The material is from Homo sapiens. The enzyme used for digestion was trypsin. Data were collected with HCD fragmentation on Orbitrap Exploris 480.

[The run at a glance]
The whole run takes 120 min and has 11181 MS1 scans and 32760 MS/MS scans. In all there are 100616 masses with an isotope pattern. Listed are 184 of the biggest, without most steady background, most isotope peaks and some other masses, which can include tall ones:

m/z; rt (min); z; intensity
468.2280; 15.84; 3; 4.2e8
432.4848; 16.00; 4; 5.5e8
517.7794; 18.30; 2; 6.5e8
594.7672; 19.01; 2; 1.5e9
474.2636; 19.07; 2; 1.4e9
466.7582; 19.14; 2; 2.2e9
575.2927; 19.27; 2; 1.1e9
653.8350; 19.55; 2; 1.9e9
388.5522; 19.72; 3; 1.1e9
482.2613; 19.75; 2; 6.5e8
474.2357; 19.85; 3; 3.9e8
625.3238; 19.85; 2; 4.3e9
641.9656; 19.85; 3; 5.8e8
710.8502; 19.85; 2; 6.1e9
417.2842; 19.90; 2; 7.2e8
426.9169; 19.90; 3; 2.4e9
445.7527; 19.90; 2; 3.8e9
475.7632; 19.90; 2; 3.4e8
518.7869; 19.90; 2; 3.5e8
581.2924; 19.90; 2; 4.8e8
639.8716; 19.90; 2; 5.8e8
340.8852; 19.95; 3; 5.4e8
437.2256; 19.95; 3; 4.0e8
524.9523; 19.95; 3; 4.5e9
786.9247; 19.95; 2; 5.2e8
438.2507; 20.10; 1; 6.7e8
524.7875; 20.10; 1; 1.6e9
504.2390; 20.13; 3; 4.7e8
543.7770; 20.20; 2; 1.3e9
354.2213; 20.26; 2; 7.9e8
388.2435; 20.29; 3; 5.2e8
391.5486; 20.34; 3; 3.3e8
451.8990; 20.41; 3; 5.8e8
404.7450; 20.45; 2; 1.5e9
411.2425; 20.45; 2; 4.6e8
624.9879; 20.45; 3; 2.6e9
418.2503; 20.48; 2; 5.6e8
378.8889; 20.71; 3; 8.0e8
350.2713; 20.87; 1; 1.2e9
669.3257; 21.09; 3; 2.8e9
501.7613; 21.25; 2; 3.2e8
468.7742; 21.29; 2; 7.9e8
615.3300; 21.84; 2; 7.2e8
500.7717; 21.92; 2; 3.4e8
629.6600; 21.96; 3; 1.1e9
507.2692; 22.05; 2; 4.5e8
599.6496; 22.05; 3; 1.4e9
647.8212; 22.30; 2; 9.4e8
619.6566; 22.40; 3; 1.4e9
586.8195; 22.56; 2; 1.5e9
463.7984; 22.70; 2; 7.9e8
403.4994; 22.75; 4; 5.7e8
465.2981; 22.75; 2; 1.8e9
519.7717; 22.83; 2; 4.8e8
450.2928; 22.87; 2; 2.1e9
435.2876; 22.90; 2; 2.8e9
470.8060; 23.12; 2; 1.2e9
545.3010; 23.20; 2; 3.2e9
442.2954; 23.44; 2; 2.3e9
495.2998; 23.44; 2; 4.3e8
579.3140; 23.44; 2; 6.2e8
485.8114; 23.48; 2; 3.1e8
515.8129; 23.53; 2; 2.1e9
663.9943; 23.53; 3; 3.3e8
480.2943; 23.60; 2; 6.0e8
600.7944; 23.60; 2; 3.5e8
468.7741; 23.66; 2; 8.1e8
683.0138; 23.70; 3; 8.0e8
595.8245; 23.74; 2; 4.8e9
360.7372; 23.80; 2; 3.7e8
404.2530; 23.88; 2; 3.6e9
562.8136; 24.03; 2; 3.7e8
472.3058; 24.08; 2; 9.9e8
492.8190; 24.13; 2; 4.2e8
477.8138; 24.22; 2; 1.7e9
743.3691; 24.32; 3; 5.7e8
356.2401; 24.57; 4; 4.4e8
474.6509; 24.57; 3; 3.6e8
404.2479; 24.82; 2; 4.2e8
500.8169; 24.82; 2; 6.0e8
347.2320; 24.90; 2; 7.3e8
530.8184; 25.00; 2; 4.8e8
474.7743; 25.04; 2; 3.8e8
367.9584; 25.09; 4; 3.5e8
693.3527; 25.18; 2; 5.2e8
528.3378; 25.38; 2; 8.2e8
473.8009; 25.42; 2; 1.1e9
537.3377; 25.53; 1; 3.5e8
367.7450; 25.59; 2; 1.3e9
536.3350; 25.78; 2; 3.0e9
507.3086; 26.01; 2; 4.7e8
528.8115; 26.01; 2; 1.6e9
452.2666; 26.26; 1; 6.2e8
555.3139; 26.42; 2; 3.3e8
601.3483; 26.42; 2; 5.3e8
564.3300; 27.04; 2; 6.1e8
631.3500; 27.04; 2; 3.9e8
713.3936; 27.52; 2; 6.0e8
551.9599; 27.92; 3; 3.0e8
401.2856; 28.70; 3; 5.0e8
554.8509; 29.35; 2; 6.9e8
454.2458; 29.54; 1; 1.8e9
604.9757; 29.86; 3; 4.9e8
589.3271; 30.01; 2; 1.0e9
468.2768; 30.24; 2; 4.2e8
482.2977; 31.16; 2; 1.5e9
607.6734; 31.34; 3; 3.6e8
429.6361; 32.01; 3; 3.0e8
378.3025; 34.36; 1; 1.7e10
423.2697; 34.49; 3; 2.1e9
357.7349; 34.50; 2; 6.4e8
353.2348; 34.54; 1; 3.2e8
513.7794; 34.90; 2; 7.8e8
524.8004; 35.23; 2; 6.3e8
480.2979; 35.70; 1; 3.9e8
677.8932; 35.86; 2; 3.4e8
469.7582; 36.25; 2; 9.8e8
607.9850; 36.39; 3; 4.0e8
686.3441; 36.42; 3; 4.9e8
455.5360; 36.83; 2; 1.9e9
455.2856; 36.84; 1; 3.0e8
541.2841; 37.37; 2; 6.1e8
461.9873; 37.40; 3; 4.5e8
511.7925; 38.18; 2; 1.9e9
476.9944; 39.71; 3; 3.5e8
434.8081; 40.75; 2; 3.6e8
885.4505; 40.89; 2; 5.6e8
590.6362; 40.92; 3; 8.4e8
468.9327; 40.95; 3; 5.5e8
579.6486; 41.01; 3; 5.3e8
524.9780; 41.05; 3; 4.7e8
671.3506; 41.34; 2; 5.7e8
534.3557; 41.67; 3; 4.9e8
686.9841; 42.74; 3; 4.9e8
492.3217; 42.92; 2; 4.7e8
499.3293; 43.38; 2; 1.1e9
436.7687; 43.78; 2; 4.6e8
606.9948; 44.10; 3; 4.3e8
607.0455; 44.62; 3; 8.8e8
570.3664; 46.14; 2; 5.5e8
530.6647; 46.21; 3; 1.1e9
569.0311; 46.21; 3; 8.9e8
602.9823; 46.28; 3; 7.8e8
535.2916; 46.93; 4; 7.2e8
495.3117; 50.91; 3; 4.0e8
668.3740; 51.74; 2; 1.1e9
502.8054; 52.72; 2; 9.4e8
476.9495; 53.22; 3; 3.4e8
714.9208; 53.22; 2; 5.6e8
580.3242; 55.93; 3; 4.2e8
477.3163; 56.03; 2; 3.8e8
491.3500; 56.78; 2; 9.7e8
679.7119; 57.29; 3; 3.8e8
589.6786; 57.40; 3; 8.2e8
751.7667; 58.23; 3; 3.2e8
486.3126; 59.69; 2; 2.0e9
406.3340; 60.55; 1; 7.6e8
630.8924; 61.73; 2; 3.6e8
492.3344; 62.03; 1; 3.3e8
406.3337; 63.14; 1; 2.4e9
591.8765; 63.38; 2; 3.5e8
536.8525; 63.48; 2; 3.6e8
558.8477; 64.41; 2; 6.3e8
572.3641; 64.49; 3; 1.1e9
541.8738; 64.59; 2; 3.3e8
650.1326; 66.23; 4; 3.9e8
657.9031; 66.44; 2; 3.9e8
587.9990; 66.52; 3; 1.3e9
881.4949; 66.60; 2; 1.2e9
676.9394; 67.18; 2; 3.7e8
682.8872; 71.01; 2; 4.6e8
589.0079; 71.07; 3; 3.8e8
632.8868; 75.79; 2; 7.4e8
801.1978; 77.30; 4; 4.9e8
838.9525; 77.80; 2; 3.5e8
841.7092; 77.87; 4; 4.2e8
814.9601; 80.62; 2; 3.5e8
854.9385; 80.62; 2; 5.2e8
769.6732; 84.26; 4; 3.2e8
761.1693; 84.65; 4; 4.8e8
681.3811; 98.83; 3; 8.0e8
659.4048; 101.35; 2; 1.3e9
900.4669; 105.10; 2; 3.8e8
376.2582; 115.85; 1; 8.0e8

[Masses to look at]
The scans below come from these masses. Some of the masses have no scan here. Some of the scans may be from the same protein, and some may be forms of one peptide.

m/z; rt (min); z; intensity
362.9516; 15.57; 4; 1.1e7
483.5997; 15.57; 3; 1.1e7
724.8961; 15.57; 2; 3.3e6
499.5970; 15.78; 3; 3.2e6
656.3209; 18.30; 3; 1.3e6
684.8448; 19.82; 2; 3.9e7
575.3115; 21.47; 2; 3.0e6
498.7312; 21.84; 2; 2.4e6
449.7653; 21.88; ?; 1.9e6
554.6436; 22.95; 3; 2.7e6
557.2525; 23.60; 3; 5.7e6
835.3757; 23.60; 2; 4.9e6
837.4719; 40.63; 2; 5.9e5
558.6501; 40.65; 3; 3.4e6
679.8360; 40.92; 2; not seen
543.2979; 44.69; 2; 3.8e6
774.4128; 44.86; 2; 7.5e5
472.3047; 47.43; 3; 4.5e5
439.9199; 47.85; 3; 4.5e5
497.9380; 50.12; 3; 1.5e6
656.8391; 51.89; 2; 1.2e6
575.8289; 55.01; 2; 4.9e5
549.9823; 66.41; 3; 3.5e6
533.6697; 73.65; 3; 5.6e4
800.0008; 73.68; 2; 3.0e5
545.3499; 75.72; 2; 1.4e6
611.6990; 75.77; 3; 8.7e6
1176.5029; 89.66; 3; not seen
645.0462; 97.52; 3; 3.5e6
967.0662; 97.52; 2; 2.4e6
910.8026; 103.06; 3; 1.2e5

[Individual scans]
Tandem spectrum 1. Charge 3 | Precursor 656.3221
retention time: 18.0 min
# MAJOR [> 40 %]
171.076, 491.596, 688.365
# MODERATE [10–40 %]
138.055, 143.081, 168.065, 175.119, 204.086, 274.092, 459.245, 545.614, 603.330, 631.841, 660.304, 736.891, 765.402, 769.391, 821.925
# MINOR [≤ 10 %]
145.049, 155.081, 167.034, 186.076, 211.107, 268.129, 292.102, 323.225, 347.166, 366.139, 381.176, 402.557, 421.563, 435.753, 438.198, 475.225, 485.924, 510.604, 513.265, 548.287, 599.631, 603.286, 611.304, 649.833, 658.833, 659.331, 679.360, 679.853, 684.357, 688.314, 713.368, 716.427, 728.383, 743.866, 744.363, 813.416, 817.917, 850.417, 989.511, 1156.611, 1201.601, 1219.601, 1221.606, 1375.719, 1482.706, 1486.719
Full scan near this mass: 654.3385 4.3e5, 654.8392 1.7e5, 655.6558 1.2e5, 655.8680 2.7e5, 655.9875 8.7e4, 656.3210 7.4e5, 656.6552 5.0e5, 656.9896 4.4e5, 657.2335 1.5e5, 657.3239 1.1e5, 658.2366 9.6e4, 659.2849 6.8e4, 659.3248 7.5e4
Best match: unidentified

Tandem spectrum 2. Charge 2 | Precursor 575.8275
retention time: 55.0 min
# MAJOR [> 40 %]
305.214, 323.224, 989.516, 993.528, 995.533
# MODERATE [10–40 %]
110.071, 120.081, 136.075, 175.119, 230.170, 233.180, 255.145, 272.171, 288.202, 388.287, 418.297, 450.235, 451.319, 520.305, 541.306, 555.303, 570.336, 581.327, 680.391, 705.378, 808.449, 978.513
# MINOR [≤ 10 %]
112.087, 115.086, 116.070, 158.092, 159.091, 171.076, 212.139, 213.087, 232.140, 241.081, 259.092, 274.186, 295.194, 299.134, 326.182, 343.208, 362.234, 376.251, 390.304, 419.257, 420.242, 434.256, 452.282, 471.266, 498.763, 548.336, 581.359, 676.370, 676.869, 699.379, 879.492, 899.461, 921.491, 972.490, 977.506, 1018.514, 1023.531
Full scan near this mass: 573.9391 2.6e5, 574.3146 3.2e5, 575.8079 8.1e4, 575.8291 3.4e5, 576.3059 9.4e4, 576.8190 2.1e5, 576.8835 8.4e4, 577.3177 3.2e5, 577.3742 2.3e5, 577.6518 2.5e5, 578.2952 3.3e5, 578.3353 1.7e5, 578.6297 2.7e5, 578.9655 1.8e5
Best match: [TMTpro]-FEVQAPR
Probability correct: 99%
From: 2'-5'-oligoadenylate synthase 1 (OAS1, P00973)
Peak identities: imm. R-NH3 at 112.087, imm. F at 120.081, y1-NH3 at 158.092, y1 at 175.119, y2-NH3 at 255.145, y2 at 272.171, cleaved tag at 305.214, y3-NH3 at 326.182, y3 at 343.208, b1 at 452.282, y4 at 471.266, y5 at 570.336, b2 at 581.327, b3 at 680.391, y6 at 699.379, b4 at 808.449, b5 at 879.492

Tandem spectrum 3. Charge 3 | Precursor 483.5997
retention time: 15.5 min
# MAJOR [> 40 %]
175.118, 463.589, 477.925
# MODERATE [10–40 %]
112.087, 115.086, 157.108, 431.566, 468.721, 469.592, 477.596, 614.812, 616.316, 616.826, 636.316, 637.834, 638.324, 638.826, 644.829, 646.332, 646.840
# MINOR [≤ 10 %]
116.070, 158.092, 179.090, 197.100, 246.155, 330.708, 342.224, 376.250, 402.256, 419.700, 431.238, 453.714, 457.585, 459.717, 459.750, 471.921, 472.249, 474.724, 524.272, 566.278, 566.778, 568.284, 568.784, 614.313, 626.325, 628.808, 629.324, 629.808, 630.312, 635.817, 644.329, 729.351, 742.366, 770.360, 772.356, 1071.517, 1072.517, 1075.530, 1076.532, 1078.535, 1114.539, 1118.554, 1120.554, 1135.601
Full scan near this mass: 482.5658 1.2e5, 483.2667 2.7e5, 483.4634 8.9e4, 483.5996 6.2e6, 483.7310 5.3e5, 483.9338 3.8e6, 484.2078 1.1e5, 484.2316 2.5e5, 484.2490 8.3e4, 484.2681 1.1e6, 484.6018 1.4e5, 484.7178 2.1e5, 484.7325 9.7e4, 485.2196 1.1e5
Best match: [TMTpro]-AQREEEARR
Probability correct: 98%
From: Hsc70-interacting protein (ST13, P50502) (or a close relative)
Peak identities: imm. R-NH3 at 112.087, y1-H2O at 157.108, y1-NH3 at 158.092, y1 at 175.118, b3++ at 330.708, b1 at 376.250, y3 at 402.256, b5++ at 459.750, parent-H2O+++ at 477.596, parent-NH3+++ at 477.925, b6++ at 524.272, b8-NH3++ at 629.324, y6-NH3 at 772.356

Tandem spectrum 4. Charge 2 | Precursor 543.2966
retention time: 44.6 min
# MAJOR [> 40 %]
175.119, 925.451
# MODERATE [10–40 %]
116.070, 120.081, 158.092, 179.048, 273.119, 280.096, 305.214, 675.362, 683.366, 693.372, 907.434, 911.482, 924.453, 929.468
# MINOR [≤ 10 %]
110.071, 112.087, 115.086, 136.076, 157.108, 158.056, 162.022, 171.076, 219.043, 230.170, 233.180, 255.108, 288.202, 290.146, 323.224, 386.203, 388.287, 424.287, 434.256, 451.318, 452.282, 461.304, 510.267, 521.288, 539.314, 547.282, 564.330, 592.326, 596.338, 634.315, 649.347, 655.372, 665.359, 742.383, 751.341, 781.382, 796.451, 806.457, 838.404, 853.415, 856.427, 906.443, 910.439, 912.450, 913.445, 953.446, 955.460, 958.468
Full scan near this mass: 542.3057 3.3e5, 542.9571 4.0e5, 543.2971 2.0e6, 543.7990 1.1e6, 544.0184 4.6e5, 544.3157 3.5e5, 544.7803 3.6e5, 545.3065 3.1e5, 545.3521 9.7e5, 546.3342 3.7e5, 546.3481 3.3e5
Best match: [TMTpro]-FSGSLDR
Probability correct: 99%
From: Isoform 2 of Protocadherin gamma-C5 (PCDHGC5, Q9Y5F6-2)
Peak identities: imm. R-NH3 at 112.087, imm. F at 120.081, y1-H2O at 157.108, y1-NH3 at 158.092, y1 at 175.119, y2-NH3 at 273.119, y2 at 290.146, cleaved tag at 305.214, y3-NH3 at 386.203, a1 at 424.287, b1 at 452.282, b2 at 539.314, y5 at 547.282, b3 at 596.338, y6 at 634.315, a4 at 655.372, b4-H2O at 665.359, b4 at 683.366, b5 at 796.451, b6 at 911.482

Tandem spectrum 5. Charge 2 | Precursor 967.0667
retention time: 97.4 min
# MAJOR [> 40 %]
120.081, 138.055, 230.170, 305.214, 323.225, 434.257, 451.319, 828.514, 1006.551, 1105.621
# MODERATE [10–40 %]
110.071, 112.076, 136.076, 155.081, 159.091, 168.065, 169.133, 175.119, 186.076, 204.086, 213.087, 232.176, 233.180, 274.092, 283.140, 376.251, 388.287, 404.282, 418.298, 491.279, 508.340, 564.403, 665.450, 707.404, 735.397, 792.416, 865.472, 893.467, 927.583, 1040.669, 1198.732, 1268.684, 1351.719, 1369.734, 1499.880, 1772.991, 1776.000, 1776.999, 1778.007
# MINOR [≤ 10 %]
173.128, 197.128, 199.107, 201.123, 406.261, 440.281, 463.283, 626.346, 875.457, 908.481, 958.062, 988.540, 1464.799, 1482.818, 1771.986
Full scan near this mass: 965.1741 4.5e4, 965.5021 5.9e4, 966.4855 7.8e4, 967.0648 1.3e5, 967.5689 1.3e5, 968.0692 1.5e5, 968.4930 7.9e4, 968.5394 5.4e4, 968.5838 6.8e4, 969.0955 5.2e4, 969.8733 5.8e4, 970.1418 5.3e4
Best match: [TMTpro]-EGPFGTLVYTIK[TMTpro]
Probability correct: 99%
From: Metalloproteinase inhibitor 3 (TIMP3, P35625)
Peak identities: imm. F at 120.081, imm. Y at 136.076, internal GP at 155.081, cleaved tag at 305.214, a1 at 406.261, b1 at 434.257, y1 at 451.319, a2 at 463.283, b2 at 491.279, y2 at 564.403, y3 at 665.450, a4 at 707.404, b4 at 735.397, b5 at 792.416, y4 at 828.514, a6 at 865.472, b6-H2O at 875.457, b6 at 893.467, y5 at 927.583, parent-H2O++ at 958.062, b7-H2O at 988.540, b7 at 1006.551, y6 at 1040.669, b8 at 1105.621, y8 at 1198.732, b9 at 1268.684, b10-H2O at 1351.719, b10 at 1369.734, b11-H2O at 1464.799, b11 at 1482.818, y11 at 1499.880

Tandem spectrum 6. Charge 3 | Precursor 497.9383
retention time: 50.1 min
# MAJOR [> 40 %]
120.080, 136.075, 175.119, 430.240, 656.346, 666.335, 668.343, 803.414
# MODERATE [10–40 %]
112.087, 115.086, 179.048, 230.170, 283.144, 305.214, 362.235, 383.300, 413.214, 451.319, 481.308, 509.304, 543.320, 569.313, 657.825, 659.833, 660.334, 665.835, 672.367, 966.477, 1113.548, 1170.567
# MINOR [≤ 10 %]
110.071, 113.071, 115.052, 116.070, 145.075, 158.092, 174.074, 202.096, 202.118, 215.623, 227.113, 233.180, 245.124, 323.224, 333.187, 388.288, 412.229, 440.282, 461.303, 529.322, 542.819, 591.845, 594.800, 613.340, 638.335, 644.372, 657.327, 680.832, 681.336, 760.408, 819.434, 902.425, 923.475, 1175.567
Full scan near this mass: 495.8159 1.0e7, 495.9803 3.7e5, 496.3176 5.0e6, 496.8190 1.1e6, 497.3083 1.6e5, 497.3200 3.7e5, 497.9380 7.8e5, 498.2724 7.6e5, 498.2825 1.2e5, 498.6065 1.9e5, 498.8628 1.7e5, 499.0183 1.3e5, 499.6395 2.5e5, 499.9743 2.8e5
Best match: [TMTpro]-GFYFSRPASR
Probability correct: 99%
From: Insulin-like growth factor 2 (IGF2, P01344)
Peak identities: imm. R-NH3 at 112.087, imm. F at 120.080, imm. Y at 136.075, y1-NH3 at 158.092, y1 at 175.119, y4++ at 215.623, y2-NH3 at 245.124, cleaved tag at 305.214, y3 at 333.187, b1 at 362.235, y4-H2O at 412.229, y4-NH3 at 413.214, y4 at 430.240, a2 at 481.308, b2 at 509.304, y5-NH3 at 569.313, a3 at 644.372, y6-NH3 at 656.346, b3 at 672.367, y7-NH3 at 803.414, b4 at 819.434, y8-NH3 at 966.477, y9-NH3 at 1113.548

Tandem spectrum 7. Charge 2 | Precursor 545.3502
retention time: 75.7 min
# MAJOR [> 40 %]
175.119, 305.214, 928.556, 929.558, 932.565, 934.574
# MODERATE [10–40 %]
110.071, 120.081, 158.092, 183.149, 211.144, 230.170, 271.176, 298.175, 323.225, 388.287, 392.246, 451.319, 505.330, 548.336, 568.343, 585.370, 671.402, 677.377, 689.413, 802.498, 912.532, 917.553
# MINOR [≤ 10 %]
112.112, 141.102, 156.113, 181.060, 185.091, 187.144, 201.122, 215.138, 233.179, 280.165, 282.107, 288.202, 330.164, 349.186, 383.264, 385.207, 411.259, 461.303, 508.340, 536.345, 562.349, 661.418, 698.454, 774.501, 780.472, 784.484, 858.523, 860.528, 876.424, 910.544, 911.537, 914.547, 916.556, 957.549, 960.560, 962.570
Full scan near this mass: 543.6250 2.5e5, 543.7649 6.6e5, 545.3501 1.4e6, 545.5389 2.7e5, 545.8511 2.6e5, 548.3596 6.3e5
Best match: [TMTpro]-SLPSLLR
Probability correct: 45%
Also possible: [TMTpro]-SIPSLIR, probability 45%
Mass alone cannot separate the I and L versions.
From: C5a anaphylatoxin chemotactic receptor 1 (C5AR1, P21730) (or a close relative)
Peak identities, taking the likeliest candidate: y1-NH3 at 158.092, y1 at 175.119, y2-NH3 at 271.176, internal LPS-H2O at 280.165, y2 at 288.202, internal LPS at 298.175, cleaved tag at 305.214, b1 at 392.246, internal LPSL at 411.259, b2 at 505.330, parent-H2O++ at 536.345, y5-NH3 at 568.343, y5 at 585.370, a4 at 661.418, b4-H2O at 671.402, b4 at 689.413, y6 at 698.454, a5 at 774.501, b5-H2O at 784.484, b5 at 802.498

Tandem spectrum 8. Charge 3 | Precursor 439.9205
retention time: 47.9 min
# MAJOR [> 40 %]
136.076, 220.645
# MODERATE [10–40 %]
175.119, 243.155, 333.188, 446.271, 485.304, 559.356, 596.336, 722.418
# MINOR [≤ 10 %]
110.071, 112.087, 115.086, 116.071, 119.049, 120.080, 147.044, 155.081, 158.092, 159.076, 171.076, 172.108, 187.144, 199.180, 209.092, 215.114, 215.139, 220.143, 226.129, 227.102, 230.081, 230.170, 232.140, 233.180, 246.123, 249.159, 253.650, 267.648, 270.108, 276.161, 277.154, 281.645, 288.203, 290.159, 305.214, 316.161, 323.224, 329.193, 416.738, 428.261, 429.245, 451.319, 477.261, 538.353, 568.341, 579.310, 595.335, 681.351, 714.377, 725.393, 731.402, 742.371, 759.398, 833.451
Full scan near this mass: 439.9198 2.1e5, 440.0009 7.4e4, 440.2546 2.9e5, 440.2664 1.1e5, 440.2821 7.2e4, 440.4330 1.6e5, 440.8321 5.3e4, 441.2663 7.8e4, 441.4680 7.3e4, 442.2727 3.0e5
Best match: [TMTpro]-YQYLLTGR
Probability correct: 98%
From: Metalloproteinase inhibitor 3 (TIMP3, P35625)
Peak identities: imm. R-NH3 at 112.087, imm. Y at 136.076, y1-NH3 at 158.092, internal TG at 159.076, y1 at 175.119, internal LT-CO at 187.144, y2-NH3 at 215.114, internal LT at 215.139, y2 at 232.140, internal YL-CO at 249.159, internal YL at 277.154, cleaved tag at 305.214, y3-NH3 at 316.161, y3 at 333.188, y7-H2O++ at 416.738, y4-H2O at 428.261, y4-NH3 at 429.245, y4 at 446.271, y5 at 559.356, a2 at 568.341, b2-NH3 at 579.310, b2 at 596.336, y6 at 722.418, a3 at 731.402, b3-NH3 at 742.371, b3 at 759.398, y7-NH3 at 833.451

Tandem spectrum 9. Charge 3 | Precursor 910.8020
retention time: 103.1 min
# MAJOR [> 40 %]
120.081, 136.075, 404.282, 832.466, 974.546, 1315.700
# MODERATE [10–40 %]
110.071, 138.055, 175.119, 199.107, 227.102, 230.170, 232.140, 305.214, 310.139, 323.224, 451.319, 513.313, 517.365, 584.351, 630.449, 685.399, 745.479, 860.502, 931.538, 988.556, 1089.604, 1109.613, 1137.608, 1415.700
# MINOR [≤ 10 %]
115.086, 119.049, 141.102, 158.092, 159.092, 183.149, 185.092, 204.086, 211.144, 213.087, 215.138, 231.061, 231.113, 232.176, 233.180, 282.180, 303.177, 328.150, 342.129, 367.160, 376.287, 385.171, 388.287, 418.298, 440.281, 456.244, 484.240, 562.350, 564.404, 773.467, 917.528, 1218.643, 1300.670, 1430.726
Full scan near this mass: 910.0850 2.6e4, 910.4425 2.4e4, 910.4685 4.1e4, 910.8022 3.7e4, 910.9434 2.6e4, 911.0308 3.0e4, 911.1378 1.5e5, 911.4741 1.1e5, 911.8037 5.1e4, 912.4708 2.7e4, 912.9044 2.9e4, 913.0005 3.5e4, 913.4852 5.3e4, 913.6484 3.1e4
Best match: [TMTpro]-VLLN[Deamidated]DGGYYDPETGVFTAPLAGR
Probability correct: 99%
From: EMILIN-1 (EMILIN1, Q9Y6C2)
Peak identities: imm. F at 120.081, imm. Y at 136.075, y1-NH3 at 158.092, y1 at 175.119, internal PL-CO at 183.149, internal DP-CO at 185.092, internal PE-CO at 199.107, internal PL at 211.144, internal DP at 213.087, internal PE at 227.102, internal N[Deamidated]D at 231.061, y2 at 232.140, internal APL at 282.180, y3 at 303.177, cleaved tag at 305.214, internal PET-H2O at 310.139, internal PET at 328.150, internal DPE at 342.129, a1 at 376.287, internal PETG at 385.171, b1 at 404.282, internal PETGV at 484.240, y5 at 513.313, b2 at 517.365, y6 at 584.351, b3 at 630.449, y7 at 685.399, b4 at 745.479, y8 at 832.466, b5 at 860.502, b6 at 917.528, y9 at 931.538, b7 at 974.546, y10 at 988.556, y11 at 1089.604, a8 at 1109.613, b8 at 1137.608, y12 at 1218.643, b9 at 1300.670, y13 at 1315.700, b10 at 1415.700, y14 at 1430.726

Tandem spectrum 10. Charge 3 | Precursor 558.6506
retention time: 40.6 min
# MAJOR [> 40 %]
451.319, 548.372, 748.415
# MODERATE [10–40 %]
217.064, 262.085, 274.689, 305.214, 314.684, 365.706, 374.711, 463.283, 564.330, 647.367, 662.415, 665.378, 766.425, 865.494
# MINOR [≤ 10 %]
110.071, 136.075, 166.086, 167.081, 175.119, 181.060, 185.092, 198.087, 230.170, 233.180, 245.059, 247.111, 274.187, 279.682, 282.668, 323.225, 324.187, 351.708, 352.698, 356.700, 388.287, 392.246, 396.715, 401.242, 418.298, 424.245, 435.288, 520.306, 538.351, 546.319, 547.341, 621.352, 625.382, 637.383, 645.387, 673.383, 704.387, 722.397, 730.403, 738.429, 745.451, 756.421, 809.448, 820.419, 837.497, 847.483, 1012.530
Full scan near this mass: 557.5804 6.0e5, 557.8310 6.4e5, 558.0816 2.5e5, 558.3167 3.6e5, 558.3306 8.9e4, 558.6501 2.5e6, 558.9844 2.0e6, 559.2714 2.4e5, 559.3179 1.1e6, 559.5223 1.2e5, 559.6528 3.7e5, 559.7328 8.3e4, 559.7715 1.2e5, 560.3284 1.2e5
Best match: [TMTpro]-SATTTVM[Oxidation]NPK[TMTpro]
Probability correct: 99%
From: Integrin beta-2 (ITGB2, P05107)
Peak identities: internal VM[Oxidation] at 247.111, internal M[Oxidation]N at 262.085, y2++ at 274.689, cleaved tag at 305.214, b1 at 392.246, y4-NH3++ at 396.715, a2 at 435.288, y1 at 451.319, b2 at 463.283, b3-H2O at 546.319, y2 at 548.372, b3 at 564.330, a4 at 637.383, y3-NH3 at 645.387, b4-H2O at 647.367, y3 at 662.415, b4 at 665.378, a5 at 738.429, y4-CH4SO at 745.451, b5-H2O at 748.415, b5 at 766.425, y4 at 809.448, a6 at 837.497, b6-H2O at 847.483, b6 at 865.494, b7 at 1012.530

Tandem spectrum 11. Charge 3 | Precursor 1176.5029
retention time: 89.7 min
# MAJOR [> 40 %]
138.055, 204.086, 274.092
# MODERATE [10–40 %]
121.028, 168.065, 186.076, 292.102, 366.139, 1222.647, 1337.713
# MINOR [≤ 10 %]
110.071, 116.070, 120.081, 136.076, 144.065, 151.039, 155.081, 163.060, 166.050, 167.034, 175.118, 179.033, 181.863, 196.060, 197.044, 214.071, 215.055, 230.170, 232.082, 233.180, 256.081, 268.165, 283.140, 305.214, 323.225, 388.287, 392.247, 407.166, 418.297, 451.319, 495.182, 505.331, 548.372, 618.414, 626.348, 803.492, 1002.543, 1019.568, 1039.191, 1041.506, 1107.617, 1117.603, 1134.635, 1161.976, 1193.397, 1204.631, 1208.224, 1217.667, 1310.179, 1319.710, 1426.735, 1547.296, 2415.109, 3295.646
Best match: [TMTpro]-SIINATDP, glycosylated (about 2393 Da of glycan, composition uncertain)
Probability correct: 90%
From: Metalloproteinase inhibitor 3 (TIMP3, P35625)
Peak identities: y1 at 116.070, HexNAc fragment at 138.055, HexNAc fragment at 144.065, HexNAc-2H2O at 168.065, HexNAc-H2O at 186.076, HexNAc at 204.086, NeuAc-H2O at 274.092, NeuAc at 292.102, cleaved tag at 305.214, HexHexNAc at 366.139, b1 at 392.247, b2 at 505.331, b3 at 618.414, b5 at 803.492, b7-NH3 at 1002.543, b7 at 1019.568, Y0 at 1134.635, Y1 at 1337.713

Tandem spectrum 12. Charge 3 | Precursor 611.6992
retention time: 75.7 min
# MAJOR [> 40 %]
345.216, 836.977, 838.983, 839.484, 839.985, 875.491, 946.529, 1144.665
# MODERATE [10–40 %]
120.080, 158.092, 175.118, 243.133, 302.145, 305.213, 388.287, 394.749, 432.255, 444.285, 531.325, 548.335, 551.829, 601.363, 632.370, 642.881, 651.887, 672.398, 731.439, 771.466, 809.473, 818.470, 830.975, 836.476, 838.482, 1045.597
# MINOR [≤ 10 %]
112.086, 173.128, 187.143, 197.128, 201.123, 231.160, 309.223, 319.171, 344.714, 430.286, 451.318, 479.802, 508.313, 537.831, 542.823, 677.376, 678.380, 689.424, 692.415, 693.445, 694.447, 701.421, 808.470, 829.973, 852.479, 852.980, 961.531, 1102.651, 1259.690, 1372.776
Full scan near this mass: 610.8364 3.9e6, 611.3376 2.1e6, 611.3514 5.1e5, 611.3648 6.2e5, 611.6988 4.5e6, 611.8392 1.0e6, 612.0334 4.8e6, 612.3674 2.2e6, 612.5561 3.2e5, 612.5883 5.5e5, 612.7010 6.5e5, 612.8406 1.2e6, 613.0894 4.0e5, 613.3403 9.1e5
Best match: [TMTpro]-RLDVVAGSVTVLSGR
Probability correct: 99%
From: EMILIN-1 (EMILIN1, Q9Y6C2)
Peak identities: imm. R-NH3 at 112.086, y1-NH3 at 158.092, internal VT-CO at 173.128, y1 at 175.118, internal VT at 201.123, b1++ at 231.160, y3-NH3 at 302.145, cleaved tag at 305.213, y3 at 319.171, b3++ at 345.216, b4++ at 394.749, y4 at 432.255, b5++ at 444.285, b6++ at 479.802, b7++ at 508.313, y5 at 531.325, b8-H2O++ at 542.823, b8++ at 551.829, b9++ at 601.363, y6 at 632.370, b10-H2O++ at 642.881, b10++ at 651.887, b3-NH3 at 672.398, y14-NH3++ at 678.380, b3 at 689.424, b11-H2O++ at 692.415, b11++ at 701.421, y7 at 731.439, b4-NH3 at 771.466, y8 at 818.470, y9 at 875.491, y10 at 946.529, y11 at 1045.597, b8 at 1102.651, y12 at 1144.665, y13 at 1259.690, y14 at 1372.776

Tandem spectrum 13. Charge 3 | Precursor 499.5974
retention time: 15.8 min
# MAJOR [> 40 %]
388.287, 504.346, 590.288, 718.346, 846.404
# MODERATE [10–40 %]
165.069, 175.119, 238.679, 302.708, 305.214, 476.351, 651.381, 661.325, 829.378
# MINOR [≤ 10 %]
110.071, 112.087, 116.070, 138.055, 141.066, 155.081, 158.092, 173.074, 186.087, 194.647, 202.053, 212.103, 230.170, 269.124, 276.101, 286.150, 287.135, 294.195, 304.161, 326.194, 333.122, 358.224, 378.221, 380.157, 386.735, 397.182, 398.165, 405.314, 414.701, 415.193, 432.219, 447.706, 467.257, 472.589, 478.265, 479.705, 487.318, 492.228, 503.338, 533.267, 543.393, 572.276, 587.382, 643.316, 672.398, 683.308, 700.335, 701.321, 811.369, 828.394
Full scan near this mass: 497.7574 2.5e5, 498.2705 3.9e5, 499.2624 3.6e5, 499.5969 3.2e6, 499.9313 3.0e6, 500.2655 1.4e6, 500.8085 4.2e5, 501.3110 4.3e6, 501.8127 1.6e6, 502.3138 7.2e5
Best match: K[TMTpro]AM[Oxidation]QGAGTQER
Probability correct: 50%
Also possible: [TMTpro]-KAM[Oxidation]QGAGTQER, probability 45%
The fragments leave the site open.
From: Annexin A7 (ANXA7, P20073)
Peak identities, taking the likeliest candidate: imm. R-NH3 at 112.087, y1-NH3 at 158.092, y1 at 175.119, internal QG at 186.087, internal M[Oxidation]Q at 276.101, y2-H2O at 286.150, y2-NH3 at 287.135, y2 at 304.161, cleaved tag at 305.214, b3++ at 326.194, internal M[Oxidation]QG at 333.122, a1 at 405.314, y8-H2O++ at 414.701, y3-NH3 at 415.193, y3 at 432.219, a2 at 476.351, parent-CH4SO+++ at 478.265, b2-NH3 at 487.318, b2 at 504.346, y4 at 533.267, y5-H2O at 572.276, b3-CH4SO at 587.382, y5 at 590.288, y6-H2O at 643.316, b3 at 651.381, y6 at 661.325, y7-H2O at 700.335, y7-NH3 at 701.321, y7 at 718.346, y8-H2O at 828.394, y8-NH3 at 829.378, y8 at 846.404

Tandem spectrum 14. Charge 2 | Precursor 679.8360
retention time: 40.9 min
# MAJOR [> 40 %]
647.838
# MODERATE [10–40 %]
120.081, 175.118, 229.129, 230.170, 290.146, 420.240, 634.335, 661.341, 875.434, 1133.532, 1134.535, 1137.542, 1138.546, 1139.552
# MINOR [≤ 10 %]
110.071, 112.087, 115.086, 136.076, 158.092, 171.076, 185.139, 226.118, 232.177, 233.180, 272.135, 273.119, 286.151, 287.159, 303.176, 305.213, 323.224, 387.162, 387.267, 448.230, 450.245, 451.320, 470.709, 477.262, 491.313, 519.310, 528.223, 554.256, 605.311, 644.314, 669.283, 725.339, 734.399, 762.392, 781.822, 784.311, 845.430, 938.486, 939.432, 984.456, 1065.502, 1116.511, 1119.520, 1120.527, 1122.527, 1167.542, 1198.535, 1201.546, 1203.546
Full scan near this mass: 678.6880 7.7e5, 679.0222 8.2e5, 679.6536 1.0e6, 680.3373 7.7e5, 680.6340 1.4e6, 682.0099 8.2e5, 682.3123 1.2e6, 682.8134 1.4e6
Best match: [TMTpro]-DVDQM[Oxidation]FQR
Probability correct: 99%
From: Guanylate-binding protein 2 (GBP2, P32456)
Peak identities: imm. R-NH3 at 112.087, imm. F at 120.081, y1-NH3 at 158.092, y1 at 175.118, y2-NH3 at 286.151, y2 at 303.176, cleaved tag at 305.213, b1 at 420.240, y3 at 450.245, a2 at 491.313, b2 at 519.310, b3 at 634.335, parent-CH4SO++ at 647.838, y5-CH4SO at 661.341, y5 at 725.339, a4 at 734.399, b4 at 762.392, b5-CH4SO at 845.430, y7-CH4SO at 875.434, y7 at 939.432

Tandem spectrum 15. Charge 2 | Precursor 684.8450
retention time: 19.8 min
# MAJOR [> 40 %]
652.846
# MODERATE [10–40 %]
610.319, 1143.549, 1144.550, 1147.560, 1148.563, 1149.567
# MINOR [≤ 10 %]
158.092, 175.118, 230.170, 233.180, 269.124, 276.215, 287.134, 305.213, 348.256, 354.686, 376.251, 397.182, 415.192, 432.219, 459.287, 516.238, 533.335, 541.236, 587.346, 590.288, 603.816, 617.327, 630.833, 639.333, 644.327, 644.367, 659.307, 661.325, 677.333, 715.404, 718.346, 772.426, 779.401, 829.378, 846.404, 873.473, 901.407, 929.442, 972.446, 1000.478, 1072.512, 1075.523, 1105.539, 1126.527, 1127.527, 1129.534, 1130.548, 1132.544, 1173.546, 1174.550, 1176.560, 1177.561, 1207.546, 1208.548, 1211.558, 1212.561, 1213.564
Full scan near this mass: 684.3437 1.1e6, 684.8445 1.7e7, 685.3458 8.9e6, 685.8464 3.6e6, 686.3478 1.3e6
Best match: [TMTpro]-AM[Oxidation]QGAGTQER
Probability correct: 90%
From: Annexin A7 (ANXA7, P20073)
Peak identities: y1-NH3 at 158.092, y1 at 175.118, y2-NH3 at 287.134, cleaved tag at 305.213, a1 at 348.256, b1 at 376.251, y3-NH3 at 415.192, y3 at 432.219, b2-CH4SO at 459.287, y4-NH3 at 516.238, b3-CH4SO at 587.346, y5 at 590.288, b4-CH4SO at 644.367, parent-CH4SO++ at 652.846, y6 at 661.325, b5-CH4SO at 715.404, y7 at 718.346, b6-CH4SO at 772.426, b5 at 779.401, y8-NH3 at 829.378, y8 at 846.404, b7-CH4SO at 873.473, y9-CH4SO at 929.442, b9-H2O at 1176.560, b9-H2O isotope at 1177.561

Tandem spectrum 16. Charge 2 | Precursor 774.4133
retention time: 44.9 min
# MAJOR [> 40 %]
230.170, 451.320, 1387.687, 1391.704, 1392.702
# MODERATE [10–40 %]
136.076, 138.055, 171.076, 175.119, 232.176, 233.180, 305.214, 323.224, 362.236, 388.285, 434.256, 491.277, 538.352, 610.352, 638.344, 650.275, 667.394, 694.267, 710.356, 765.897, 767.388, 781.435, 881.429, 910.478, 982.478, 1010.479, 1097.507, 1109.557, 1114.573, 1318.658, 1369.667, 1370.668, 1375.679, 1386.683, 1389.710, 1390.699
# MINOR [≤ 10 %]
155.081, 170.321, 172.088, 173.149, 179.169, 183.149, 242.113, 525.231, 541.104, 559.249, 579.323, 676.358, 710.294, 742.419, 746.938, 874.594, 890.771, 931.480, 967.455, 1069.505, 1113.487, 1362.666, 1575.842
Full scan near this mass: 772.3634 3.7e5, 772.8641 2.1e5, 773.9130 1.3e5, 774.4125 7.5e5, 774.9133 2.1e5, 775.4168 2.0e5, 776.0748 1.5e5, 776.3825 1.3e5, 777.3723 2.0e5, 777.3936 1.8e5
Best match: [TMTpro]-EGFENESK[TMTpro]
Probability correct: 99%
From: Guanylate-binding protein 2 (GBP2, P32456)
Peak identities: cleaved tag at 305.214, b1 at 434.256, y1 at 451.320, b2 at 491.277, y2 at 538.352, a3 at 610.352, b3 at 638.344, y3 at 667.394, parent-NH3++ at 765.897, b4 at 767.388, y4 at 781.435, b5 at 881.429, y5 at 910.478, a6 at 982.478, b6 at 1010.479, a7 at 1069.505, b7 at 1097.507, y7 at 1114.573

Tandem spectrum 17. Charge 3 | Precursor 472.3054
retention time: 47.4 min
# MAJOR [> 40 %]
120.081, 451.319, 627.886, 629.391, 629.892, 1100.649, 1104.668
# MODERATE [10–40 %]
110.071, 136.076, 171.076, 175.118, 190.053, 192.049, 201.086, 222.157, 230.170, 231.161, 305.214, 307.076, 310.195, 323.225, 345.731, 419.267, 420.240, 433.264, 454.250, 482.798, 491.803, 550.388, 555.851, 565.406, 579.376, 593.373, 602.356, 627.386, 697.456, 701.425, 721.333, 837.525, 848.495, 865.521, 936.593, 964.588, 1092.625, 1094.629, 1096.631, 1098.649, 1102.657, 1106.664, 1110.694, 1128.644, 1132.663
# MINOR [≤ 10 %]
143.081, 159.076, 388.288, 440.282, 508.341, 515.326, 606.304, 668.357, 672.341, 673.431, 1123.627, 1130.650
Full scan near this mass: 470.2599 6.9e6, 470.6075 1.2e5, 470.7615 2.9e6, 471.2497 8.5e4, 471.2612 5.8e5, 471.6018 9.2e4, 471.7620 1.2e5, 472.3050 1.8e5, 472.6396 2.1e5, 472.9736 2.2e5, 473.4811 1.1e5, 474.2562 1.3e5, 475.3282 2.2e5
Best match: [TMTpro]-RASVFVK[TMTpro]
Probability correct: 98%
From: Hsc70-interacting protein (ST13, P50502) (or a close relative)
Peak identities: imm. F at 120.081, b1++ at 231.161, cleaved tag at 305.214, b3++ at 310.195, b5++ at 433.264, y1 at 451.319, b6++ at 482.798, b2-NH3 at 515.326, y2 at 550.388, b3-NH3 at 602.356, y3 at 697.456, b4-NH3 at 701.425, a5 at 837.525, b5-NH3 at 848.495, b5 at 865.521, a6 at 936.593, b6 at 964.588

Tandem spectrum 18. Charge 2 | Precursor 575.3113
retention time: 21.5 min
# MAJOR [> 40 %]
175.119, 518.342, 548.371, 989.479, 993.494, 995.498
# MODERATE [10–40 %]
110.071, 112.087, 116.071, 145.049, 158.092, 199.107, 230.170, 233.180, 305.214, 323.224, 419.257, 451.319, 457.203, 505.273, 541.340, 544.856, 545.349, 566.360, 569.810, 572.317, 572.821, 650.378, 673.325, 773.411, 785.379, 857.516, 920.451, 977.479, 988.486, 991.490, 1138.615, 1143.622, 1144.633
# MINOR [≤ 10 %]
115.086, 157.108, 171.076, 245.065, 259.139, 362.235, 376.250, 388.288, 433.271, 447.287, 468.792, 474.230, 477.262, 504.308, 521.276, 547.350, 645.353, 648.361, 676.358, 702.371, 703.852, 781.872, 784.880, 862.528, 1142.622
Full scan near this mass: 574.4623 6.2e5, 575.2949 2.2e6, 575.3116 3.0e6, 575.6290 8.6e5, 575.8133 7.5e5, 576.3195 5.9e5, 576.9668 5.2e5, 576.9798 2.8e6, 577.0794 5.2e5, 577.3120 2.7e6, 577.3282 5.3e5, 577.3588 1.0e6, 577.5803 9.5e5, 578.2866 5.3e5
Best match: [TMTpro]-GGPEGATTR
Probability correct: 99%
From: Bifunctional epoxide hydrolase 2 (EPHX2, P34913)
Peak identities: imm. R-NH3 at 112.087, y1-H2O at 157.108, y1-NH3 at 158.092, y1 at 175.119, y2-NH3 at 259.139, cleaved tag at 305.214, b1 at 362.235, b2 at 419.257, y5 at 505.273, b4 at 645.353, b5 at 702.371, b6 at 773.411

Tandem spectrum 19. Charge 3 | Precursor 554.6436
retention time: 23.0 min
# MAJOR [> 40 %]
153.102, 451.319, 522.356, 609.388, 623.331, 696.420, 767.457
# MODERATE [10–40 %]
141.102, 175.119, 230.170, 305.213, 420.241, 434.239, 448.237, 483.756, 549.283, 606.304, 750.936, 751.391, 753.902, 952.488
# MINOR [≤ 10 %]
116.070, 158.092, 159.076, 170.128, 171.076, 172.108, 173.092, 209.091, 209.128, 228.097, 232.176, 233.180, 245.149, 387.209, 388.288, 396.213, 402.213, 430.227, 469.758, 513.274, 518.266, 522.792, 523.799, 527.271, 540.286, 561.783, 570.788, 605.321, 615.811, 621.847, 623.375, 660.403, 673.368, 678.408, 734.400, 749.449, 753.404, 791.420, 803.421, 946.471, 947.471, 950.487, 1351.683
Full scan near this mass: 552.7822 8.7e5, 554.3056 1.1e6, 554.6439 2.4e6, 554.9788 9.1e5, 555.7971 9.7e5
Best match: [TMTpro]-SISESSASSAK[TMTpro]
Probability correct: 95%
From: Protein transport protein Sec16B (SEC16B, Q96JE7)
Peak identities: cleaved tag at 305.213, y1 at 451.319, y2 at 522.356, y8-NH3++ at 527.271, y9-NH3++ at 570.788, y3 at 609.388, y4-H2O at 678.408, y4 at 696.420, y5-H2O at 749.449, y5 at 767.457

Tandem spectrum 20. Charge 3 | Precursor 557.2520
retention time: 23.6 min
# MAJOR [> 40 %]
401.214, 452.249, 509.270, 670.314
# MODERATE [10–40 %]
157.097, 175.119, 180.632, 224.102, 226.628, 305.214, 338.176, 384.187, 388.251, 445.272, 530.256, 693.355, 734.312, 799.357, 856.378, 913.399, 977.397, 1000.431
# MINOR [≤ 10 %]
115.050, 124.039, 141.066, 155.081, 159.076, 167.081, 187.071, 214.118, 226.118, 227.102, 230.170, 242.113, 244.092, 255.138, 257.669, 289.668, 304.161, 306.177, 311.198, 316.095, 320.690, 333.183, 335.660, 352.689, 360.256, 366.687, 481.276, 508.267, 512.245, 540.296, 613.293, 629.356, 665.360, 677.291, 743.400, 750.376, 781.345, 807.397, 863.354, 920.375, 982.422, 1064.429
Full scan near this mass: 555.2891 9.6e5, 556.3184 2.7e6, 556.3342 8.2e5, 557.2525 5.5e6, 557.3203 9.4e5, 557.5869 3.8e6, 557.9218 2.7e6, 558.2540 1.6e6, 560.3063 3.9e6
Best match: [TMTpro]-M[Oxidation]GPSGGEGM[Oxidation]EPER
Probability correct: 99%
From: LIM and SH3 domain protein 1 (LASP1, Q14847)
Peak identities: internal GG at 115.050, internal GP at 155.081, internal GE-CO at 159.076, y1 at 175.119, internal GE at 187.071, internal GPS-H2O at 224.102, internal EP at 227.102, internal GPS at 242.113, internal GGE at 244.092, y2 at 304.161, cleaved tag at 305.214, y3-NH3 at 384.187, y3 at 401.214, b2-CH4SO at 445.272, b1 at 452.249, a2 at 481.276, b2 at 509.270, y4-H2O at 512.245, y4 at 530.256, y5-CH4SO at 613.293, b4-CH4SO at 629.356, a4 at 665.360, y6-CH4SO at 670.314, y5 at 677.291, b4 at 693.355, y6 at 734.312, b6-CH4SO at 743.400, b5 at 750.376, y7-CH4SO at 799.357, b6 at 807.397, y8-CH4SO at 856.378, y7 at 863.354, y9-CH4SO at 913.399, y8 at 920.375, y9 at 977.397, y10-CH4SO at 1000.431, y10 at 1064.429

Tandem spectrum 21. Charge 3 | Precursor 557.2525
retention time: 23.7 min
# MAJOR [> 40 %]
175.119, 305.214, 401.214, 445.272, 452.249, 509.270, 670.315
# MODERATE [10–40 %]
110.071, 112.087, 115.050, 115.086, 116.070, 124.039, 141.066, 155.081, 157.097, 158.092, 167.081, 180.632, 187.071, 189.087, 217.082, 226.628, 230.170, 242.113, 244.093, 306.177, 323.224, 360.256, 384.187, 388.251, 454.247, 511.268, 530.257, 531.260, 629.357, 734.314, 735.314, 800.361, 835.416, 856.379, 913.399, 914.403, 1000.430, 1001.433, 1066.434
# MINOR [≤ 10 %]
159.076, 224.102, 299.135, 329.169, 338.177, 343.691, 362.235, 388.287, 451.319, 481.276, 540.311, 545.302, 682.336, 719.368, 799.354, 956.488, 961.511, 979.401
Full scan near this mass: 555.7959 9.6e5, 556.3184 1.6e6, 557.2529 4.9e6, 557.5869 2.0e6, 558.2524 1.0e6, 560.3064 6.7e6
Same precursor as scan 20 and at about the same time. Shared peaks include that scan's b1, b2, y1, y3, y4 and y6.
Best match: [TMTpro]-M[Oxidation]GPSGGEGM[Oxidation]EPER
Probability correct: 99%
From: LIM and SH3 domain protein 1 (LASP1, Q14847)
Peak identities: imm. R-NH3 at 112.087, y1-NH3 at 158.092, y1 at 175.119, internal GPS-H2O at 224.102, internal GPS at 242.113, internal GGE at 244.093, internal GPSG at 299.135, cleaved tag at 305.214, y3-NH3 at 384.187, y3 at 401.214, b2-CH4SO at 445.272, b1 at 452.249, a2 at 481.276, b2 at 509.270, y4 at 530.257, b4-CH4SO at 629.357, y6-CH4SO at 670.315, y6 at 734.314, y7-CH4SO at 799.354, y8-CH4SO at 856.379, y9-CH4SO at 913.399, y9-CH4SO isotope at 914.403, y10-CH4SO at 1000.430

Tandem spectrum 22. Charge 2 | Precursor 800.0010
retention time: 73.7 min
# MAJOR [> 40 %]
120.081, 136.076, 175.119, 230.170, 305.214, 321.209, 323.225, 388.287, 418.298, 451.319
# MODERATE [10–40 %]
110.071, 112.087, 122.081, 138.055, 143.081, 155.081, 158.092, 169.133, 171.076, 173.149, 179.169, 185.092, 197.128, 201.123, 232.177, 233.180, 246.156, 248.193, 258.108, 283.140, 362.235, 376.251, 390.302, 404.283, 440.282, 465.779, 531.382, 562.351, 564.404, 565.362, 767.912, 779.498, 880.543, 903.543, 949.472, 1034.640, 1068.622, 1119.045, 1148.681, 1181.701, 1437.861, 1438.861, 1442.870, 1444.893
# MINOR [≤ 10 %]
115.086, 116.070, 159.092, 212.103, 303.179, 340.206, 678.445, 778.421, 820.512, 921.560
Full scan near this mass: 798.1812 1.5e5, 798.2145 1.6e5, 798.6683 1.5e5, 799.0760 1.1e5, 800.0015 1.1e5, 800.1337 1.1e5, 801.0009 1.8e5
Best match: [TMTpro]-IISTTTLNK[TMTpro]
Probability correct: 99%
From: Keratin, type II cytoskeletal 4 (KRT4, P19013) (or a close relative), a common contaminant
Peak identities: cleaved tag at 305.214, a1 at 390.302, b1 at 418.298, y1 at 451.319, b2 at 531.382, y2 at 565.362, y3 at 678.445, y4 at 779.498, b5 at 820.512, y5 at 880.543, b6-H2O at 903.543, b6 at 921.560, b7 at 1034.640, y7 at 1068.622, b8 at 1148.681, y8 at 1181.701

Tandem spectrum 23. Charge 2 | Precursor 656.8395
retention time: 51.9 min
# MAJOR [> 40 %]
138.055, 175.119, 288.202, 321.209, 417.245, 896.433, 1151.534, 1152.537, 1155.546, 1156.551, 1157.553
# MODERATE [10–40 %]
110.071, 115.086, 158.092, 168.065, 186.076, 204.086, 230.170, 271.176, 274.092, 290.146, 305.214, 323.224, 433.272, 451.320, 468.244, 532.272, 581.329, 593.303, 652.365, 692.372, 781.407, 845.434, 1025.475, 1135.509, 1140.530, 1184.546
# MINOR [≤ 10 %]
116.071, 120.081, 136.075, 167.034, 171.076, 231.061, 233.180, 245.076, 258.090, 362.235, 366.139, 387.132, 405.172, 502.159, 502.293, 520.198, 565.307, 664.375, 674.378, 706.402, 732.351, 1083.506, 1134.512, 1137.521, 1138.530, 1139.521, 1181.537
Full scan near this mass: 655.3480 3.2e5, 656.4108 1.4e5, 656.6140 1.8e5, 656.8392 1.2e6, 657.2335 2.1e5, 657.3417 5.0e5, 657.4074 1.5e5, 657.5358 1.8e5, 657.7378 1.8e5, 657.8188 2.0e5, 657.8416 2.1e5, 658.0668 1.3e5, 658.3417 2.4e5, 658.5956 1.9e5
Best match: [TMTpro]-M[Dioxidation]LAEDELR
Probability correct: 90%
From: ADP-ribosylation factor 1 (ARF1, P84077) (or a close relative)
Peak identities: y1-NH3 at 158.092, y1 at 175.119, y2-NH3 at 271.176, y2 at 288.202, cleaved tag at 305.214, y3 at 417.245, b1 at 468.244, y4 at 532.272, b2 at 581.329, b3 at 652.365, y6 at 732.351, b4 at 781.407, y7 at 845.434, b5 at 896.433, b6 at 1025.475

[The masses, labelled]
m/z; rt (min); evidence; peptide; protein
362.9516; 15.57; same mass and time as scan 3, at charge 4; [TMTpro]-AQREEEARR; ST13 (or a close relative)
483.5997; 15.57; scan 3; [TMTpro]-AQREEEARR; ST13 (or a close relative)
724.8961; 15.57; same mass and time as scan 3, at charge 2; [TMTpro]-AQREEEARR; ST13 (or a close relative)
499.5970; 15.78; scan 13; K[TMTpro]AM[Oxidation]QGAGTQER (site uncertain); ANXA7
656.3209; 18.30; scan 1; not assigned; -
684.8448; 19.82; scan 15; [TMTpro]-AM[Oxidation]QGAGTQER; ANXA7
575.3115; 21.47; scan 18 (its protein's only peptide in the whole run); [TMTpro]-GGPEGATTR; EPHX2 (rests on one peptide)
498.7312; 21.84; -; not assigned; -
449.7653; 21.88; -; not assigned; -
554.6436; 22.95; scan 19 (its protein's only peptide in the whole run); [TMTpro]-SISESSASSAK[TMTpro]; SEC16B (rests on one peptide)
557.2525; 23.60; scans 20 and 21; [TMTpro]-M[Oxidation]GPSGGEGM[Oxidation]EPER; LASP1
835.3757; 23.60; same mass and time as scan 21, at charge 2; [TMTpro]-M[Oxidation]GPSGGEGM[Oxidation]EPER; LASP1
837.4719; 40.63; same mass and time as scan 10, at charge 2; [TMTpro]-SATTTVM[Oxidation]NPK[TMTpro]; ITGB2
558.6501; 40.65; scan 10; [TMTpro]-SATTTVM[Oxidation]NPK[TMTpro]; ITGB2
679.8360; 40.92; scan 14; [TMTpro]-DVDQM[Oxidation]FQR; GBP2
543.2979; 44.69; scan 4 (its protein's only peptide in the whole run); [TMTpro]-FSGSLDR; PCDHGC5 (rests on one peptide)
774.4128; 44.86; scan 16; [TMTpro]-EGFENESK[TMTpro]; GBP2
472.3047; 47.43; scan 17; [TMTpro]-RASVFVK[TMTpro]; ST13 (or a close relative)
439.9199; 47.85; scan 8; [TMTpro]-YQYLLTGR; TIMP3
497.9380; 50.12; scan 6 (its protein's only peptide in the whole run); [TMTpro]-GFYFSRPASR; IGF2 (rests on one peptide)
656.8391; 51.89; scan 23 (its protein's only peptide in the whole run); [TMTpro]-M[Dioxidation]LAEDELR; ARF1 (or a close relative) (rests on one peptide)
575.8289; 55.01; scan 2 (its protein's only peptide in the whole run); [TMTpro]-FEVQAPR; OAS1 (rests on one peptide)
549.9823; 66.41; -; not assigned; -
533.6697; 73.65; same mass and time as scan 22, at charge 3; [TMTpro]-IISTTTLNK[TMTpro]; KRT4 (or a close relative), a contaminant
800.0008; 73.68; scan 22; [TMTpro]-IISTTTLNK[TMTpro]; KRT4 (or a close relative), a contaminant
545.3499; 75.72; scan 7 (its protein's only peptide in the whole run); [TMTpro]-SLPSLLR (I or L uncertain); C5AR1 (or a close relative) (rests on one peptide)
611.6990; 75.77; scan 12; [TMTpro]-RLDVVAGSVTVLSGR; EMILIN1
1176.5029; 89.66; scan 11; [TMTpro]-SIINATDP with an N-glycan of about 2393 Da, composition not settled; TIMP3
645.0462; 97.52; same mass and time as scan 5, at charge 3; [TMTpro]-EGPFGTLVYTIK[TMTpro]; TIMP3
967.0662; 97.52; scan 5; [TMTpro]-EGPFGTLVYTIK[TMTpro]; TIMP3
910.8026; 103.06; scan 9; [TMTpro]-VLLN[Deamidated]DGGYYDPETGVFTAPLAGR; EMILIN1

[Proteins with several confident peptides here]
- Scans 3 and 17: 2 peptides of Hsc70-interacting protein (ST13, P50502). These scans cover residues 154-160 and 264-272 of its 369 residues. Each could also come from a close relative.
- Scans 5, 8 and 11: 3 peptides of Metalloproteinase inhibitor 3 (TIMP3, P35625). These scans cover residues 54-65, 100-107 and 204-211 of its 211 residues.
- Scans 9 and 12: 2 peptides of EMILIN-1 (EMILIN1, Q9Y6C2). These scans cover residues 368-382 and 892-914 of its 1016 residues.
- Scans 13 and 15: 2 peptides of Annexin A7 (ANXA7, P20073). These scans cover residues 268-278 of its 488 residues.
- Scans 14 and 16: 2 peptides of Guanylate-binding protein 2 (GBP2, P32456). These scans cover residues 373-380 and 561-568 of its 591 residues.